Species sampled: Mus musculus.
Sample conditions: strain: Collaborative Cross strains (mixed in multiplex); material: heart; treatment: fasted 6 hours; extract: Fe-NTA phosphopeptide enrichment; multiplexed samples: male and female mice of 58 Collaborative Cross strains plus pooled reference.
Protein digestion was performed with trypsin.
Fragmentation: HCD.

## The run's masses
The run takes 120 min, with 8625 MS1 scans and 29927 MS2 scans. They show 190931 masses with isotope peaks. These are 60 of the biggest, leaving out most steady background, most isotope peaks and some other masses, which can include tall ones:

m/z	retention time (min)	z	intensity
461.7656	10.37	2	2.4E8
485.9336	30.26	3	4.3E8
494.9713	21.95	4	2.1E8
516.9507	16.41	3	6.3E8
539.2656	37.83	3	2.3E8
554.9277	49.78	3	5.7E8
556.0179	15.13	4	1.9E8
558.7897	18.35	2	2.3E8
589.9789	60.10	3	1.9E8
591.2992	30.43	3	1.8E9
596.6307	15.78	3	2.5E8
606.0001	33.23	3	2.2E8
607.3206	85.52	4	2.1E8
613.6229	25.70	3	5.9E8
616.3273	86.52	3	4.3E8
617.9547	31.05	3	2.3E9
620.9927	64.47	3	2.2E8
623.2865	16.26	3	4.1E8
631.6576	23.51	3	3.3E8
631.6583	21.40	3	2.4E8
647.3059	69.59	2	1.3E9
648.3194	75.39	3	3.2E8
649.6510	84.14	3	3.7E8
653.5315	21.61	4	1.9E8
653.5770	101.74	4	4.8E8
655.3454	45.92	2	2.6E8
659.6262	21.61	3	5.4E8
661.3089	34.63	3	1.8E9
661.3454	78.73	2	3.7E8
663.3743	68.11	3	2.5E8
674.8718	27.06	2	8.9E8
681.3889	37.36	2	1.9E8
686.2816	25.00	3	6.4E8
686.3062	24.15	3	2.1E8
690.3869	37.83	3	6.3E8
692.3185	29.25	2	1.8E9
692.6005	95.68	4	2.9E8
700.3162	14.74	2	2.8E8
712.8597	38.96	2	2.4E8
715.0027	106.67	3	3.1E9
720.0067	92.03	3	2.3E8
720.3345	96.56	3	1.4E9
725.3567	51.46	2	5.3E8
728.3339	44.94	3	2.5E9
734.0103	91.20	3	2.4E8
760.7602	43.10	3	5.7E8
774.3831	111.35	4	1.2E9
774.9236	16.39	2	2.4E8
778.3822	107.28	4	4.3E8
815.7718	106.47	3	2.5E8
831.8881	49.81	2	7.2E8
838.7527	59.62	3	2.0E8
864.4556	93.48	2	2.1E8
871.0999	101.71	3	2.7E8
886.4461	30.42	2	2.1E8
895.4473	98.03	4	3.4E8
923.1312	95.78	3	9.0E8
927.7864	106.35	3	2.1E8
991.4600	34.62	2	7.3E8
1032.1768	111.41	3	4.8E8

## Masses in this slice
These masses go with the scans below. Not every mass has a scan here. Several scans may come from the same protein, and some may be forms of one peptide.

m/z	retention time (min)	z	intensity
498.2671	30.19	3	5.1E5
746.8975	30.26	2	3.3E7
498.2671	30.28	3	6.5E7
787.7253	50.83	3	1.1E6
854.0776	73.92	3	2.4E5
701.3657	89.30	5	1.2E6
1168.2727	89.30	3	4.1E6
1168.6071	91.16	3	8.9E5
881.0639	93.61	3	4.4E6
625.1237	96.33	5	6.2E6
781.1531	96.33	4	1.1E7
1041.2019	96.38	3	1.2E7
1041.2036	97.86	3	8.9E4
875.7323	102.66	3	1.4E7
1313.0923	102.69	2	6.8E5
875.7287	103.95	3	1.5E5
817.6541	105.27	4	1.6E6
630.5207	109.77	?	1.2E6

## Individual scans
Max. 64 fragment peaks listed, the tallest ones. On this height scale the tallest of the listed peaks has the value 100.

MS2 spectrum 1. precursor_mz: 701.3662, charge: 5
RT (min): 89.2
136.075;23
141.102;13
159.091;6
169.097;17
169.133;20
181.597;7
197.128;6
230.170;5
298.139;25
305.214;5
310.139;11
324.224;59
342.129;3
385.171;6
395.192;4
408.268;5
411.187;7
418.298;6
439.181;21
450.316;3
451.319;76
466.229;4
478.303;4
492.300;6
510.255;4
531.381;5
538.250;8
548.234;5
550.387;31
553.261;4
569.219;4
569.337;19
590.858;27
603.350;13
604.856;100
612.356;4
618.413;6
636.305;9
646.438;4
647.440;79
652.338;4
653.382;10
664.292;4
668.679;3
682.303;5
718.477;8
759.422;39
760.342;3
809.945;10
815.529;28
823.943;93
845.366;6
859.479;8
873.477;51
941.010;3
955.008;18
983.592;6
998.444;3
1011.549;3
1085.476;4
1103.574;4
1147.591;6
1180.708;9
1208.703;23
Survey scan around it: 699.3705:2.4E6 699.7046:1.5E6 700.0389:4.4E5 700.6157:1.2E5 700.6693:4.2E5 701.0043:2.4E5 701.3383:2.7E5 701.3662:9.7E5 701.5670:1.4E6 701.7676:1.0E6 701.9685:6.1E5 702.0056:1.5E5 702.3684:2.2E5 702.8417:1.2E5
Hits:
1) (+304.21)-GPARPSLPGAPPDEVYLSDS(+79.97)PAEPAPVK(+304.21) (65%)
2) (+304.21)-GPARPSLPGAPPDEVYLS(+79.97)DSPAEPAPVK(+304.21) (35%)
The doubt is over which residue is modified.
From: Synaptopodin 2-like protein (Synpo2l, Q8BWB1)
Fragment ions (first sequence): Y immonium 136.075, internal PA-CO 141.102, internal PA 169.097, internal PV-CO 169.133, internal PV 197.128, internal PAE 298.139, whole tag 305.214, internal PPD 310.139, y3^2 324.224, internal PDE 342.129, internal PAEP 395.192, y5^2 408.268, internal PPDE 439.181, y1 451.319, internal PAEPA 466.229, b7^2 492.300, internal PPDEV 538.250, y2 550.387, b9^2 569.337, b10^2 604.856, y3 647.440, b11^2 653.382, y4 718.477, b13^2 759.422, y5 815.529, b14^2 823.943, b15^2 873.477, b16^2 955.008, b7 983.592, b17^2 1011.549, b19-H2O^2 1103.574, a10 1180.708, b10 1208.703

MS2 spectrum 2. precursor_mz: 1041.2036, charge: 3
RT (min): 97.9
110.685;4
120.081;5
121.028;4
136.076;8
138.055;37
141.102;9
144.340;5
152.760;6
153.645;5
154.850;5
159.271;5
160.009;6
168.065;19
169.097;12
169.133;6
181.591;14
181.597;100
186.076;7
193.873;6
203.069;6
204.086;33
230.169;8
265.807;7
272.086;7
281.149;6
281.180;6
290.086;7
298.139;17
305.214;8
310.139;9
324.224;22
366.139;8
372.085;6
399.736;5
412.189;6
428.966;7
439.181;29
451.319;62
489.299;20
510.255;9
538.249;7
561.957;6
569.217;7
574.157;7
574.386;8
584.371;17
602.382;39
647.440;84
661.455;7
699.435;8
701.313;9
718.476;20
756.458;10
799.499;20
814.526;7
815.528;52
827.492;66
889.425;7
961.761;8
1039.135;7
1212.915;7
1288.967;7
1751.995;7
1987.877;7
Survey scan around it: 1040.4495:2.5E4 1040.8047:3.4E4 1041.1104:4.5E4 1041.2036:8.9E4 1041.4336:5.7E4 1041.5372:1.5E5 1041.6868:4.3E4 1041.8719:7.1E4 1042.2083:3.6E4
Hits:
1) (+304.21)-PSLPGAPPDEVYLSDS(+79.97)PAEPAPVK(+304.21) (55%)
2) (+304.21)-PSLPGAPPDEVYLS(+79.97)DSPAEPAPVK(+304.21) (20%)
3) (+304.21)-PSLPGAPPDEVY(+79.97)LSDSPAEPAPVK(+304.21) (10%)
The doubt is over which residue is modified.
From: Synaptopodin 2-like protein (Synpo2l, Q8BWB1)
Fragment ions (first sequence): Y immonium 136.076, internal AP-CO 141.102, internal AP 169.097, internal PAE 298.139, whole tag 305.214, internal PPD 310.139, y3^2 324.224, internal PPDE 439.181, y1 451.319, b2 489.299, internal PPDEV 538.249, a3 574.386, b3-H2O 584.371, b3 602.382, y3 647.440, b4 699.435, internal PPDEVY 701.313, y4 718.476, b5 756.458, a6 799.499, y5 815.528, b6 827.492

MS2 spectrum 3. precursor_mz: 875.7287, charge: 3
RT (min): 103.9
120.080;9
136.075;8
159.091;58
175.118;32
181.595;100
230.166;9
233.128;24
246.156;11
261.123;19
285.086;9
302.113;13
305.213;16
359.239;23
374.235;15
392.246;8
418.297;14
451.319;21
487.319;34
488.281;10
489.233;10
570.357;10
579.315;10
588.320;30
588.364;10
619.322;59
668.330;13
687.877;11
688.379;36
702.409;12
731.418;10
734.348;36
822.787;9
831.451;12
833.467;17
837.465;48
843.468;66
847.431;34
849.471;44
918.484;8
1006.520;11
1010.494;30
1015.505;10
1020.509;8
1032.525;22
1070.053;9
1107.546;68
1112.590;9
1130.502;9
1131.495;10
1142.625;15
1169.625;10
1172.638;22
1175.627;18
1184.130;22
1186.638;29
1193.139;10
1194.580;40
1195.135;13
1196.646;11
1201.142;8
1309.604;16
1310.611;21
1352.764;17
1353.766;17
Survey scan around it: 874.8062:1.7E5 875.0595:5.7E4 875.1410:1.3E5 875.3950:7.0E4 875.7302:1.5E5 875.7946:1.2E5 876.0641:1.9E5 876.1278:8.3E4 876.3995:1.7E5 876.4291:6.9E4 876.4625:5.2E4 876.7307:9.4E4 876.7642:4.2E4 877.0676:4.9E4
Hits:
1) (+304.21)-S(+79.97)LTNQSDWDSPYLDMELAR (65%)
2) (+304.21)-SLT(+79.97)NQSDWDSPYLDMELAR (20%)
3) (+304.21)-SLTNQS(+79.97)DWDSPYLDMELAR (10%)
The doubt is over which residue is modified.
From: Synaptopodin 2-like protein (Synpo2l, Q8BWB1)
Fragment ions (first sequence): Y immonium 136.075, W immonium 159.091, y1 175.118, y2 246.156, whole tag 305.213, y3 359.239, b2-H3PO4 487.319, y4 488.281, internal PYLD 489.233, b3-H3PO4 588.364, y5 619.322, b3-H2O 668.330, b4-H3PO4 702.409, y6 734.348, y7 847.431, y8 1010.494, b7-H3PO4 1032.525, y9 1107.546, b7 1130.502, y10 1194.580, y11 1309.604, y11 13C 1310.611

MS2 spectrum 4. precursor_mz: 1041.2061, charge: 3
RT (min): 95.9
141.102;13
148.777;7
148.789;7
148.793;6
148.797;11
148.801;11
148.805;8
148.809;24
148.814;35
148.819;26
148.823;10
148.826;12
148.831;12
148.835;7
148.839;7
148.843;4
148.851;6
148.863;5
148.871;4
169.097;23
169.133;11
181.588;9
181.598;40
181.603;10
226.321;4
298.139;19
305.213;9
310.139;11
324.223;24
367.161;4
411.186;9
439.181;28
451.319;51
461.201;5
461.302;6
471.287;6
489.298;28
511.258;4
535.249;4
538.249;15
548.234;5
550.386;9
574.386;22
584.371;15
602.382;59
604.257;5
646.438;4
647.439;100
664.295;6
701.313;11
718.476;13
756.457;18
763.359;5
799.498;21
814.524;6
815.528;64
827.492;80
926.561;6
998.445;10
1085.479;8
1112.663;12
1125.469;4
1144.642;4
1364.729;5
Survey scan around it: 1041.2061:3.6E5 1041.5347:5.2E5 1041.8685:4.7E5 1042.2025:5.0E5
Hits:
1) (+304.21)-PSLPGAPPDEVYLSDS(+79.97)PAEPAPVK(+304.21) (60%)
2) (+304.21)-PSLPGAPPDEVYLS(+79.97)DSPAEPAPVK(+304.21) (20%)
3) other (20%)
The doubt is over which residue is modified.
From: Synaptopodin 2-like protein (Synpo2l, Q8BWB1)
Fragment ions (first sequence): internal AP-CO 141.102, internal AP 169.097, internal PAE 298.139, whole tag 305.213, internal PPD 310.139, y3^2 324.223, internal PPDE 439.181, y1 451.319, a2 461.302, b2-H2O 471.287, b2 489.298, internal PGAPPD 535.249, internal PPDEV 538.249, y2 550.386, a3 574.386, b3-H2O 584.371, b3 602.382, internal PDEVY 604.257, y3 647.439, internal PPDEVY 701.313, y4 718.476, b5 756.457, a6 799.498, y5 815.528, b6 827.492, y6-H2O 926.561, y8 1112.663, b11 1364.729

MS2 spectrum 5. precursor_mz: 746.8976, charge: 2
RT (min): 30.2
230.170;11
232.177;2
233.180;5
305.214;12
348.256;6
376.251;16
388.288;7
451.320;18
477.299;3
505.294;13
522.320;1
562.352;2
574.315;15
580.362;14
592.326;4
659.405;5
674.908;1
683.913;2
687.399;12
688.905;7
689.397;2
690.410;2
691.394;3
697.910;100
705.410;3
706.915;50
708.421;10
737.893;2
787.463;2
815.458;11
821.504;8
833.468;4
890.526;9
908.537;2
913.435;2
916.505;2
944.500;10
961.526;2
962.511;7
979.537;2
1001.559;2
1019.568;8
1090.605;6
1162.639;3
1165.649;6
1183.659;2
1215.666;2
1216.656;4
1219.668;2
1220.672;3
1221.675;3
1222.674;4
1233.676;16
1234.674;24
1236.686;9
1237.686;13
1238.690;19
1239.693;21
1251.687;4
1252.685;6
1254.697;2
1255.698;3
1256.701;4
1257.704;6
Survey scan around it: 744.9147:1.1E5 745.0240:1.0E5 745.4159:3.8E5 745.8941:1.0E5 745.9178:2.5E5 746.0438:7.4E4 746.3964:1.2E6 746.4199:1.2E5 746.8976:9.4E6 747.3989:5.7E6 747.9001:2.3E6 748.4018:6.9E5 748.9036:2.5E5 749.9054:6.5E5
Hits:
1) (+304.21)-AES(+79.97)LQEK(+304.21) (99%)
From: Synaptopodin 2-like protein (Synpo2l, Q8BWB1)
Fragment ions: whole tag 305.214, a1 348.256, b1 376.251, y1 451.320, a2 477.299, b2 505.294, y2-H2O 562.352, b3-H3PO4 574.315, y2 580.362, b4-H3PO4 687.399, y3-H2O 690.410, y3-NH3 691.394, precursor-H3PO4^2 697.910, y3 708.421, precursor-H2O^2 737.893, b5-H3PO4 815.458, y4 821.504, y5-H3PO4 890.526, b5 913.435, b6-H3PO4 944.500, y6-H3PO4 1019.568

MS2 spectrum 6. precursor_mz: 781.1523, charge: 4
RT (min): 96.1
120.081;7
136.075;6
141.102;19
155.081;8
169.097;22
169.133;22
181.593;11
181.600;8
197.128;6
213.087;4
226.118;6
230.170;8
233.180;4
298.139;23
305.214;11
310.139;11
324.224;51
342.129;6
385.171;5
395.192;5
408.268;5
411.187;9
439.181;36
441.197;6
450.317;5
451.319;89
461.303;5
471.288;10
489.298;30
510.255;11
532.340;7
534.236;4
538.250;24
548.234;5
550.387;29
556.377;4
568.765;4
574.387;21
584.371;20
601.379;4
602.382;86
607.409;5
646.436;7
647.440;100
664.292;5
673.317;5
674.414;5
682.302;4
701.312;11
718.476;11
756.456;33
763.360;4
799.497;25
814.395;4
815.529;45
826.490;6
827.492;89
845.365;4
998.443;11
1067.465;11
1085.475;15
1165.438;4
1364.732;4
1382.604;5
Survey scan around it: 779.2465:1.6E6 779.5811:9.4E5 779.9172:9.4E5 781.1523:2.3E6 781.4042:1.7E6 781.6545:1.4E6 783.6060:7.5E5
Hits:
1) (+304.21)-PSLPGAPPDEVYLSDS(+79.97)PAEPAPVK(+304.21) (65%)
2) (+304.21)-PSLPGAPPDEVYLS(+79.97)DSPAEPAPVK(+304.21) (15%)
3) (+304.21)-PSLPGAPPDEVY(+79.97)LSDSPAEPAPVK(+304.21) (5%)
The doubt is over which residue is modified.
From: Synaptopodin 2-like protein (Synpo2l, Q8BWB1)
Fragment ions (first sequence): Y immonium 136.075, internal AP-CO 141.102, internal PG 155.081, internal AP 169.097, internal PV-CO 169.133, internal PV 197.128, internal PD 213.087, internal PGA 226.118, internal PAE 298.139, whole tag 305.214, internal PPD 310.139, y3^2 324.224, internal PDE 342.129, internal PAEP 395.192, y5^2 408.268, internal PPDE 439.181, internal PDEV 441.197, y1 451.319, a2 461.303, b2-H2O 471.288, b2 489.298, internal PPDEV 538.250, y2 550.387, a3 574.387, b3-H2O 584.371, b3 602.382, y3 647.440, internal PPDEVY 701.312, y4 718.476, b5 756.456, a6 799.497, y5 815.529, b6 827.492, b11 1364.732

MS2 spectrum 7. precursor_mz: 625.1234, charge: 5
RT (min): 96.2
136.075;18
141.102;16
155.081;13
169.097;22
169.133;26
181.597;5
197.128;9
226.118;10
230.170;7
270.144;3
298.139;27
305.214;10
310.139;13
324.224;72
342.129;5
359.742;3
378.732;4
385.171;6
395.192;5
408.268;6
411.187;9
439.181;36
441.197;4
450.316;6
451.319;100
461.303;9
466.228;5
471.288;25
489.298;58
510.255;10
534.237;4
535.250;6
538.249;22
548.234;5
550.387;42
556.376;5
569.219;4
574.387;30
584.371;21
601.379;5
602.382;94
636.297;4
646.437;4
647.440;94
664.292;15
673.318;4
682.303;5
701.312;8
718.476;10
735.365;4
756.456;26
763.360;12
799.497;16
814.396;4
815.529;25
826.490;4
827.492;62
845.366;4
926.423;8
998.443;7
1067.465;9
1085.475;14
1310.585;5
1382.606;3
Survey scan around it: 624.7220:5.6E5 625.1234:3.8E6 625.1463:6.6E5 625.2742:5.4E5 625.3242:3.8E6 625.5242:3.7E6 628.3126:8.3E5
Hits:
1) (+304.21)-PSLPGAPPDEVYLSDS(+79.97)PAEPAPVK(+304.21) (65%)
2) (+304.21)-PSLPGAPPDEVYLS(+79.97)DSPAEPAPVK(+304.21) (15%)
3) (+304.21)-PSLPGAPPDEVY(+79.97)LSDSPAEPAPVK(+304.21) (10%)
The doubt is over which residue is modified.
From: Synaptopodin 2-like protein (Synpo2l, Q8BWB1)
Fragment ions (first sequence): Y immonium 136.075, internal AP-CO 141.102, internal PG 155.081, internal AP 169.097, internal PV-CO 169.133, internal PV 197.128, internal PGA 226.118, internal PAE 298.139, whole tag 305.214, internal PPD 310.139, y3^2 324.224, internal PDE 342.129, y4^2 359.742, internal PAEP 395.192, y5^2 408.268, internal PPDE 439.181, internal PDEV 441.197, y1 451.319, a2 461.303, internal PAEPA 466.228, b2-H2O 471.288, b2 489.298, internal PGAPPD 535.250, internal PPDEV 538.249, y2 550.387, a3 574.387, b3-H2O 584.371, b3 602.382, y3 647.440, internal PPDEVY 701.312, y4 718.476, b5 756.456, a6 799.497, y5 815.529, b6 827.492

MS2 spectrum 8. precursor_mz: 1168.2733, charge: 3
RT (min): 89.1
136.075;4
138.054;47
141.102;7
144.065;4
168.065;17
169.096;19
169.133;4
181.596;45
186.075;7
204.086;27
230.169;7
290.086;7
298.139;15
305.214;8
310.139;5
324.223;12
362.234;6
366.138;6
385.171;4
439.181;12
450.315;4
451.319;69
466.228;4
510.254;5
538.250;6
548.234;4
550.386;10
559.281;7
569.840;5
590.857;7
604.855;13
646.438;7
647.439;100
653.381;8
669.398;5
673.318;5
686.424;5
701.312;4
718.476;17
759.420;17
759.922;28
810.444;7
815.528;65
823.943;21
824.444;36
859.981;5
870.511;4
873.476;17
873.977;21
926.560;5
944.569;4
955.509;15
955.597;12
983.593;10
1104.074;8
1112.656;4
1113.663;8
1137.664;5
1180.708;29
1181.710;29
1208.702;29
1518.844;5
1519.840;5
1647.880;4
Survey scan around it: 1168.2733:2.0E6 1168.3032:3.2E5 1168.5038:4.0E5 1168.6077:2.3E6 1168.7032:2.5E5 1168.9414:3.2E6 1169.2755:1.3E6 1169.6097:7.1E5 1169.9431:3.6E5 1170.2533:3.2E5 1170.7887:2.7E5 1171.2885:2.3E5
Hits:
1) (+304.21)-GPARPSLPGAPPDEVYLSDS(+79.97)PAEPAPVK(+304.21) (65%)
2) (+304.21)-GPARPSLPGAPPDEVYLS(+79.97)DSPAEPAPVK(+304.21) (25%)
3) (+304.21)-GPARPSLPGAPPDEVY(+79.97)LSDSPAEPAPVK(+304.21) (5%)
The doubt is over which residue is modified.
From: Synaptopodin 2-like protein (Synpo2l, Q8BWB1)
Fragment ions (first sequence): Y immonium 136.075, internal PA-CO 141.102, internal PA 169.096, internal PAE 298.139, whole tag 305.214, internal PPD 310.139, y3^2 324.223, b1 362.234, internal PPDE 439.181, y1 451.319, internal PAEPA 466.228, internal PPDEV 538.250, y2 550.386, b10^2 604.855, y3 647.439, b11^2 653.381, b4-NH3 669.398, b4 686.424, internal PPDEVY 701.312, y4 718.476, b13^2 759.420, b13^2 13C 759.922, y5 815.528, b14^2 823.943, b14^2 13C 824.444, b6 870.511, b15^2 873.476, b15^2 13C 873.977, y6-H2O 926.560, y6 944.569, a7 955.597, b7 983.593, b19-NH3^2 1104.074, y8 1112.656, b9 1137.664, a10 1180.708, a10 13C 1181.710, b10 1208.702

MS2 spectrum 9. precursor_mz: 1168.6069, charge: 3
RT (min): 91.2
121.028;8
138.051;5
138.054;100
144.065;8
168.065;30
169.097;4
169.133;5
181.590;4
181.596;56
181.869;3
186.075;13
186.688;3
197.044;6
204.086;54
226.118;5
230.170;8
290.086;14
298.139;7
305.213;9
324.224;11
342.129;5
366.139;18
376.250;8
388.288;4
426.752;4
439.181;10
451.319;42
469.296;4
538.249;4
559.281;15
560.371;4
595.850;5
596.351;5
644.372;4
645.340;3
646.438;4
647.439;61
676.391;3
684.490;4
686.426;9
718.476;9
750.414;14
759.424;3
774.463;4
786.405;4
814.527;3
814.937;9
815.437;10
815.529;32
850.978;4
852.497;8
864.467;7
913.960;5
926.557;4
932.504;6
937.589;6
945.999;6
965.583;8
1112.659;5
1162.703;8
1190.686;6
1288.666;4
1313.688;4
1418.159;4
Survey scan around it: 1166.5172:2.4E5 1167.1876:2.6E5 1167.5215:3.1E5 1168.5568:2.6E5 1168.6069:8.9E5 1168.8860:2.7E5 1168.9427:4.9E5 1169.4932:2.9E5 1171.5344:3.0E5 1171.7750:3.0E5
Hits:
1) (+304.21)-GPARPS(+79.97)LPGAPPDEVYLSDSPAEPAPVK(+304.21) at M+1 (99%)
From: Synaptopodin 2-like protein (Synpo2l, Q8BWB1)
Fragment ions: internal PGA 226.118, internal PAE 298.139, whole tag 305.213, y3^2 324.224, internal PDE 342.129, b6-H3PO4^2 426.752, internal PPDE 439.181, y1 451.319, internal PPDEV 538.249, b10-H3PO4^2 595.850, b10-H3PO4^2 13C 596.351, b11-H3PO4^2 644.372, y3 647.439, b4 686.426, y4 718.476, b13-H3PO4^2 750.414, b14-H3PO4^2 814.937, b14-H3PO4^2 13C 815.437, y5 815.529, b6-H3PO4 852.497, b15-H3PO4^2 864.467, y6-H2O 926.557, b16-H3PO4^2 945.999, b7-H3PO4 965.583, y8 1112.659, b10-H3PO4 1190.686, b10 1288.666

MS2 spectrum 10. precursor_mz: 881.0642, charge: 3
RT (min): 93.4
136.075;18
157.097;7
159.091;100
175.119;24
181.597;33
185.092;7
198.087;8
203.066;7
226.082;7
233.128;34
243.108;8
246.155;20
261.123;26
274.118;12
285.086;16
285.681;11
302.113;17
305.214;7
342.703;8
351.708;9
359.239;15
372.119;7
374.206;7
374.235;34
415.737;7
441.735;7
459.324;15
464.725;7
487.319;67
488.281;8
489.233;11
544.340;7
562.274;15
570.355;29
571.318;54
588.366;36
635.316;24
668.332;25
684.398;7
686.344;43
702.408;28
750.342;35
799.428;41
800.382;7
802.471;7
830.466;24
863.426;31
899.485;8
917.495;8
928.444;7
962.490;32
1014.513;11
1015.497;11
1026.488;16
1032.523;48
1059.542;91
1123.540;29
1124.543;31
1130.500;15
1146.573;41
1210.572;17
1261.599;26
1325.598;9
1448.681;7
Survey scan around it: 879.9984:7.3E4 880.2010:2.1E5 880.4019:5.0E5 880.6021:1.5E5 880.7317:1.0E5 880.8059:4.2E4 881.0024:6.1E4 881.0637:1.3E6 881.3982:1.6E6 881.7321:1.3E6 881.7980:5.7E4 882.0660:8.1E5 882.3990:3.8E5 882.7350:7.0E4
Hits:
1) (+304.21)-S(+79.97)LTNQSDWDSPYLDM(+15.99)ELAR (99%)
From: Synaptopodin 2-like protein (Synpo2l, Q8BWB1)
Fragment ions: Y immonium 136.075, internal SP-CO 157.097, W immonium 159.091, y1 175.119, internal SP 185.092, internal SD 203.066, internal PY-CO 233.128, internal NQ 243.108, y2 246.155, internal PY 261.123, internal DW-CO 274.118, internal DW 302.113, whole tag 305.214, y3 359.239, internal PYL 374.206, b2-H3PO4 487.319, y4 488.281, internal PYLD 489.233, y9^2 562.274, y5-CH4SO 571.318, b3-H3PO4 588.366, y5 635.316, b3-H2O 668.332, b3 686.344, b4-H3PO4 702.408, y6 750.342, y7-CH4SO 799.428, b4 800.382, b5-H3PO4 830.466, y7 863.426, b6-H3PO4 917.495, b5 928.444, y8-CH4SO 962.490, y8 1026.488, b7-H3PO4 1032.523, y9-CH4SO 1059.542, y9 1123.540, y9 13C 1124.543, b7 1130.500, y10-CH4SO 1146.573, y10 1210.572, y11-CH4SO 1261.599, y11 1325.598

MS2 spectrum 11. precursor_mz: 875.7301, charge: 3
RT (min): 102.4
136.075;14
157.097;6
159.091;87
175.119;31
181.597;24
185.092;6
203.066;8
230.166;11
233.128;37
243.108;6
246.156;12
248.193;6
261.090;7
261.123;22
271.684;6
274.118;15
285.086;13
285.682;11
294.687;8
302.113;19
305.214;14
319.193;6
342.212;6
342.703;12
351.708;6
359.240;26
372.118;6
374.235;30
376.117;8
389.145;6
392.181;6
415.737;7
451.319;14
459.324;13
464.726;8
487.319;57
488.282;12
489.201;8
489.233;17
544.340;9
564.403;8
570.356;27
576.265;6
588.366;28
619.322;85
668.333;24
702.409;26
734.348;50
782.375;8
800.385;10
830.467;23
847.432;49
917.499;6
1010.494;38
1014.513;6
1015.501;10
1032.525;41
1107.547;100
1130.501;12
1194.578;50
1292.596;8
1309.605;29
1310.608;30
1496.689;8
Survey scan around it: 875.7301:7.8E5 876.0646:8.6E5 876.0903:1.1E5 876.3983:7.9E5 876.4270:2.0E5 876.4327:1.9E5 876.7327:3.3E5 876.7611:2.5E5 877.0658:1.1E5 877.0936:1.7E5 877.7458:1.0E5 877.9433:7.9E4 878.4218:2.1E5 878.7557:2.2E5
Relative to scan 10, the neutral mass is about 16.00 Da lighter. The peaks in common include scan 10's b4, b7, y1, y2, y3 and y4. Moved by the same mass: scan 10's y5 to 619.322, y6 to 734.348, y7 to 847.432, y8 to 1010.494, y9 to 1107.547.
Hits:
1) (+304.21)-S(+79.97)LTNQSDWDSPYLDMELAR (99%)
From: Synaptopodin 2-like protein (Synpo2l, Q8BWB1)
Fragment ions: Y immonium 136.075, internal SP-CO 157.097, W immonium 159.091, y1 175.119, internal SP 185.092, internal SD 203.066, internal PY-CO 233.128, internal NQ 243.108, y2 246.156, internal ME 261.090, internal PY 261.123, internal DW-CO 274.118, internal DW 302.113, whole tag 305.214, y3-NH3 342.212, y3 359.240, internal DME 376.117, internal SDW 389.145, internal YLD 392.181, b2-H3PO4 487.319, y4 488.282, internal LDME 489.201, internal PYLD 489.233, b3-H3PO4 588.366, y5 619.322, b3-H2O 668.333, b4-H3PO4 702.409, y6 734.348, b4-H2O 782.375, b4 800.385, b5-H3PO4 830.467, y7 847.432, b6-H3PO4 917.499, y8 1010.494, b7-H3PO4 1032.525, y9 1107.547, b7 1130.501, y10 1194.578, y11 1309.605, y11 13C 1310.608

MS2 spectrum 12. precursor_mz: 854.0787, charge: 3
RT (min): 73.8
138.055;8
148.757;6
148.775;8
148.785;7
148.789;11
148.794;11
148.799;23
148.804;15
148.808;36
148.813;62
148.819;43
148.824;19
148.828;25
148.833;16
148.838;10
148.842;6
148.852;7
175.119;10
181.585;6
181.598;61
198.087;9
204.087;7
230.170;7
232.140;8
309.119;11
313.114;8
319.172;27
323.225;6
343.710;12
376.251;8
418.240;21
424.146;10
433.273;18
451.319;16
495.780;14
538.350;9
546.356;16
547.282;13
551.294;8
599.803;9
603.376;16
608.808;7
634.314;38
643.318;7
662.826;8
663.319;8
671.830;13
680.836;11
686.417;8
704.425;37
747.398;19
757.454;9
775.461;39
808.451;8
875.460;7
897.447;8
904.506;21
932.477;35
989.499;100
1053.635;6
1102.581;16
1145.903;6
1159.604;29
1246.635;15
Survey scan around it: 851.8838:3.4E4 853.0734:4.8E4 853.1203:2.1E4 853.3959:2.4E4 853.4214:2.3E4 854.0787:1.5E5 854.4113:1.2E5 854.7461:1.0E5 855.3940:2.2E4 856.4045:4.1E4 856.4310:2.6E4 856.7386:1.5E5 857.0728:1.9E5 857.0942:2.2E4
Hits:
1) (+304.21)-AGLGTAES(+79.97)QN(+0.98)SGLGGQLSEVSGR (90%)
From: Synaptopodin 2-like protein (Synpo2l, Q8BWB1)
Fragment ions: y1 175.119, y2 232.140, y3 319.172, b1 376.251, y4 418.240, b2 433.273, b3 546.356, y5 547.282, b4 603.376, y6 634.314, b5-H2O 686.417, b5 704.425, y7 747.398, b6-H2O 757.454, b6 775.461, y8 875.460, b7 904.506, y9 932.477, y10 989.499, y11 1102.581, y12 1159.604, y13 1246.635

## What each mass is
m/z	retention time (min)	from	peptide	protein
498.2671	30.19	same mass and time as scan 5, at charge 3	(+304.21)-AES(+79.97)LQEK(+304.21)	Synpo2l
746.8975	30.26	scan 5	(+304.21)-AES(+79.97)LQEK(+304.21)	Synpo2l
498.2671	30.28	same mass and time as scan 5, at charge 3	(+304.21)-AES(+79.97)LQEK(+304.21)	Synpo2l
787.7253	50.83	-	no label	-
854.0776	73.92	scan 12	(+304.21)-AGLGTAES(+79.97)QN(+0.98)SGLGGQLSEVSGR	Synpo2l
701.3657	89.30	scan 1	(+304.21)-GPARPSLPGAPPDEVYLSDS(+79.97)PAEPAPVK(+304.21) (site uncertain)	Synpo2l
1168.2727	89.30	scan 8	(+304.21)-GPARPSLPGAPPDEVYLSDS(+79.97)PAEPAPVK(+304.21) (site uncertain)	Synpo2l
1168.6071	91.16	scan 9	(+304.21)-GPARPS(+79.97)LPGAPPDEVYLSDSPAEPAPVK(+304.21) at M+1	Synpo2l
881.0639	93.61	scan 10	(+304.21)-S(+79.97)LTNQSDWDSPYLDM(+15.99)ELAR	Synpo2l
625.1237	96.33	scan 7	(+304.21)-PSLPGAPPDEVYLSDS(+79.97)PAEPAPVK(+304.21) (site uncertain)	Synpo2l
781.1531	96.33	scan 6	(+304.21)-PSLPGAPPDEVYLSDS(+79.97)PAEPAPVK(+304.21) (site uncertain)	Synpo2l
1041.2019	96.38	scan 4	(+304.21)-PSLPGAPPDEVYLSDS(+79.97)PAEPAPVK(+304.21) (site uncertain)	Synpo2l
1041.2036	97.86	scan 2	(+304.21)-PSLPGAPPDEVYLSDS(+79.97)PAEPAPVK(+304.21) (site uncertain)	Synpo2l
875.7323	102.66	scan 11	(+304.21)-S(+79.97)LTNQSDWDSPYLDMELAR	Synpo2l
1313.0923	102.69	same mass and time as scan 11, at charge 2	(+304.21)-S(+79.97)LTNQSDWDSPYLDMELAR	Synpo2l
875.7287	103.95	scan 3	(+304.21)-S(+79.97)LTNQSDWDSPYLDMELAR (site uncertain)	Synpo2l
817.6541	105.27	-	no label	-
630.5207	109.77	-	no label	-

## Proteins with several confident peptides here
- Scans 1, 2, 3, 4, 5, 6, 7, 8, 9, 10, 11 and 12: 5 peptides of Synaptopodin 2-like protein (Synpo2l, Q8BWB1). These scans cover residues 158-185, 259-265 and 342-383 of its 975 residues.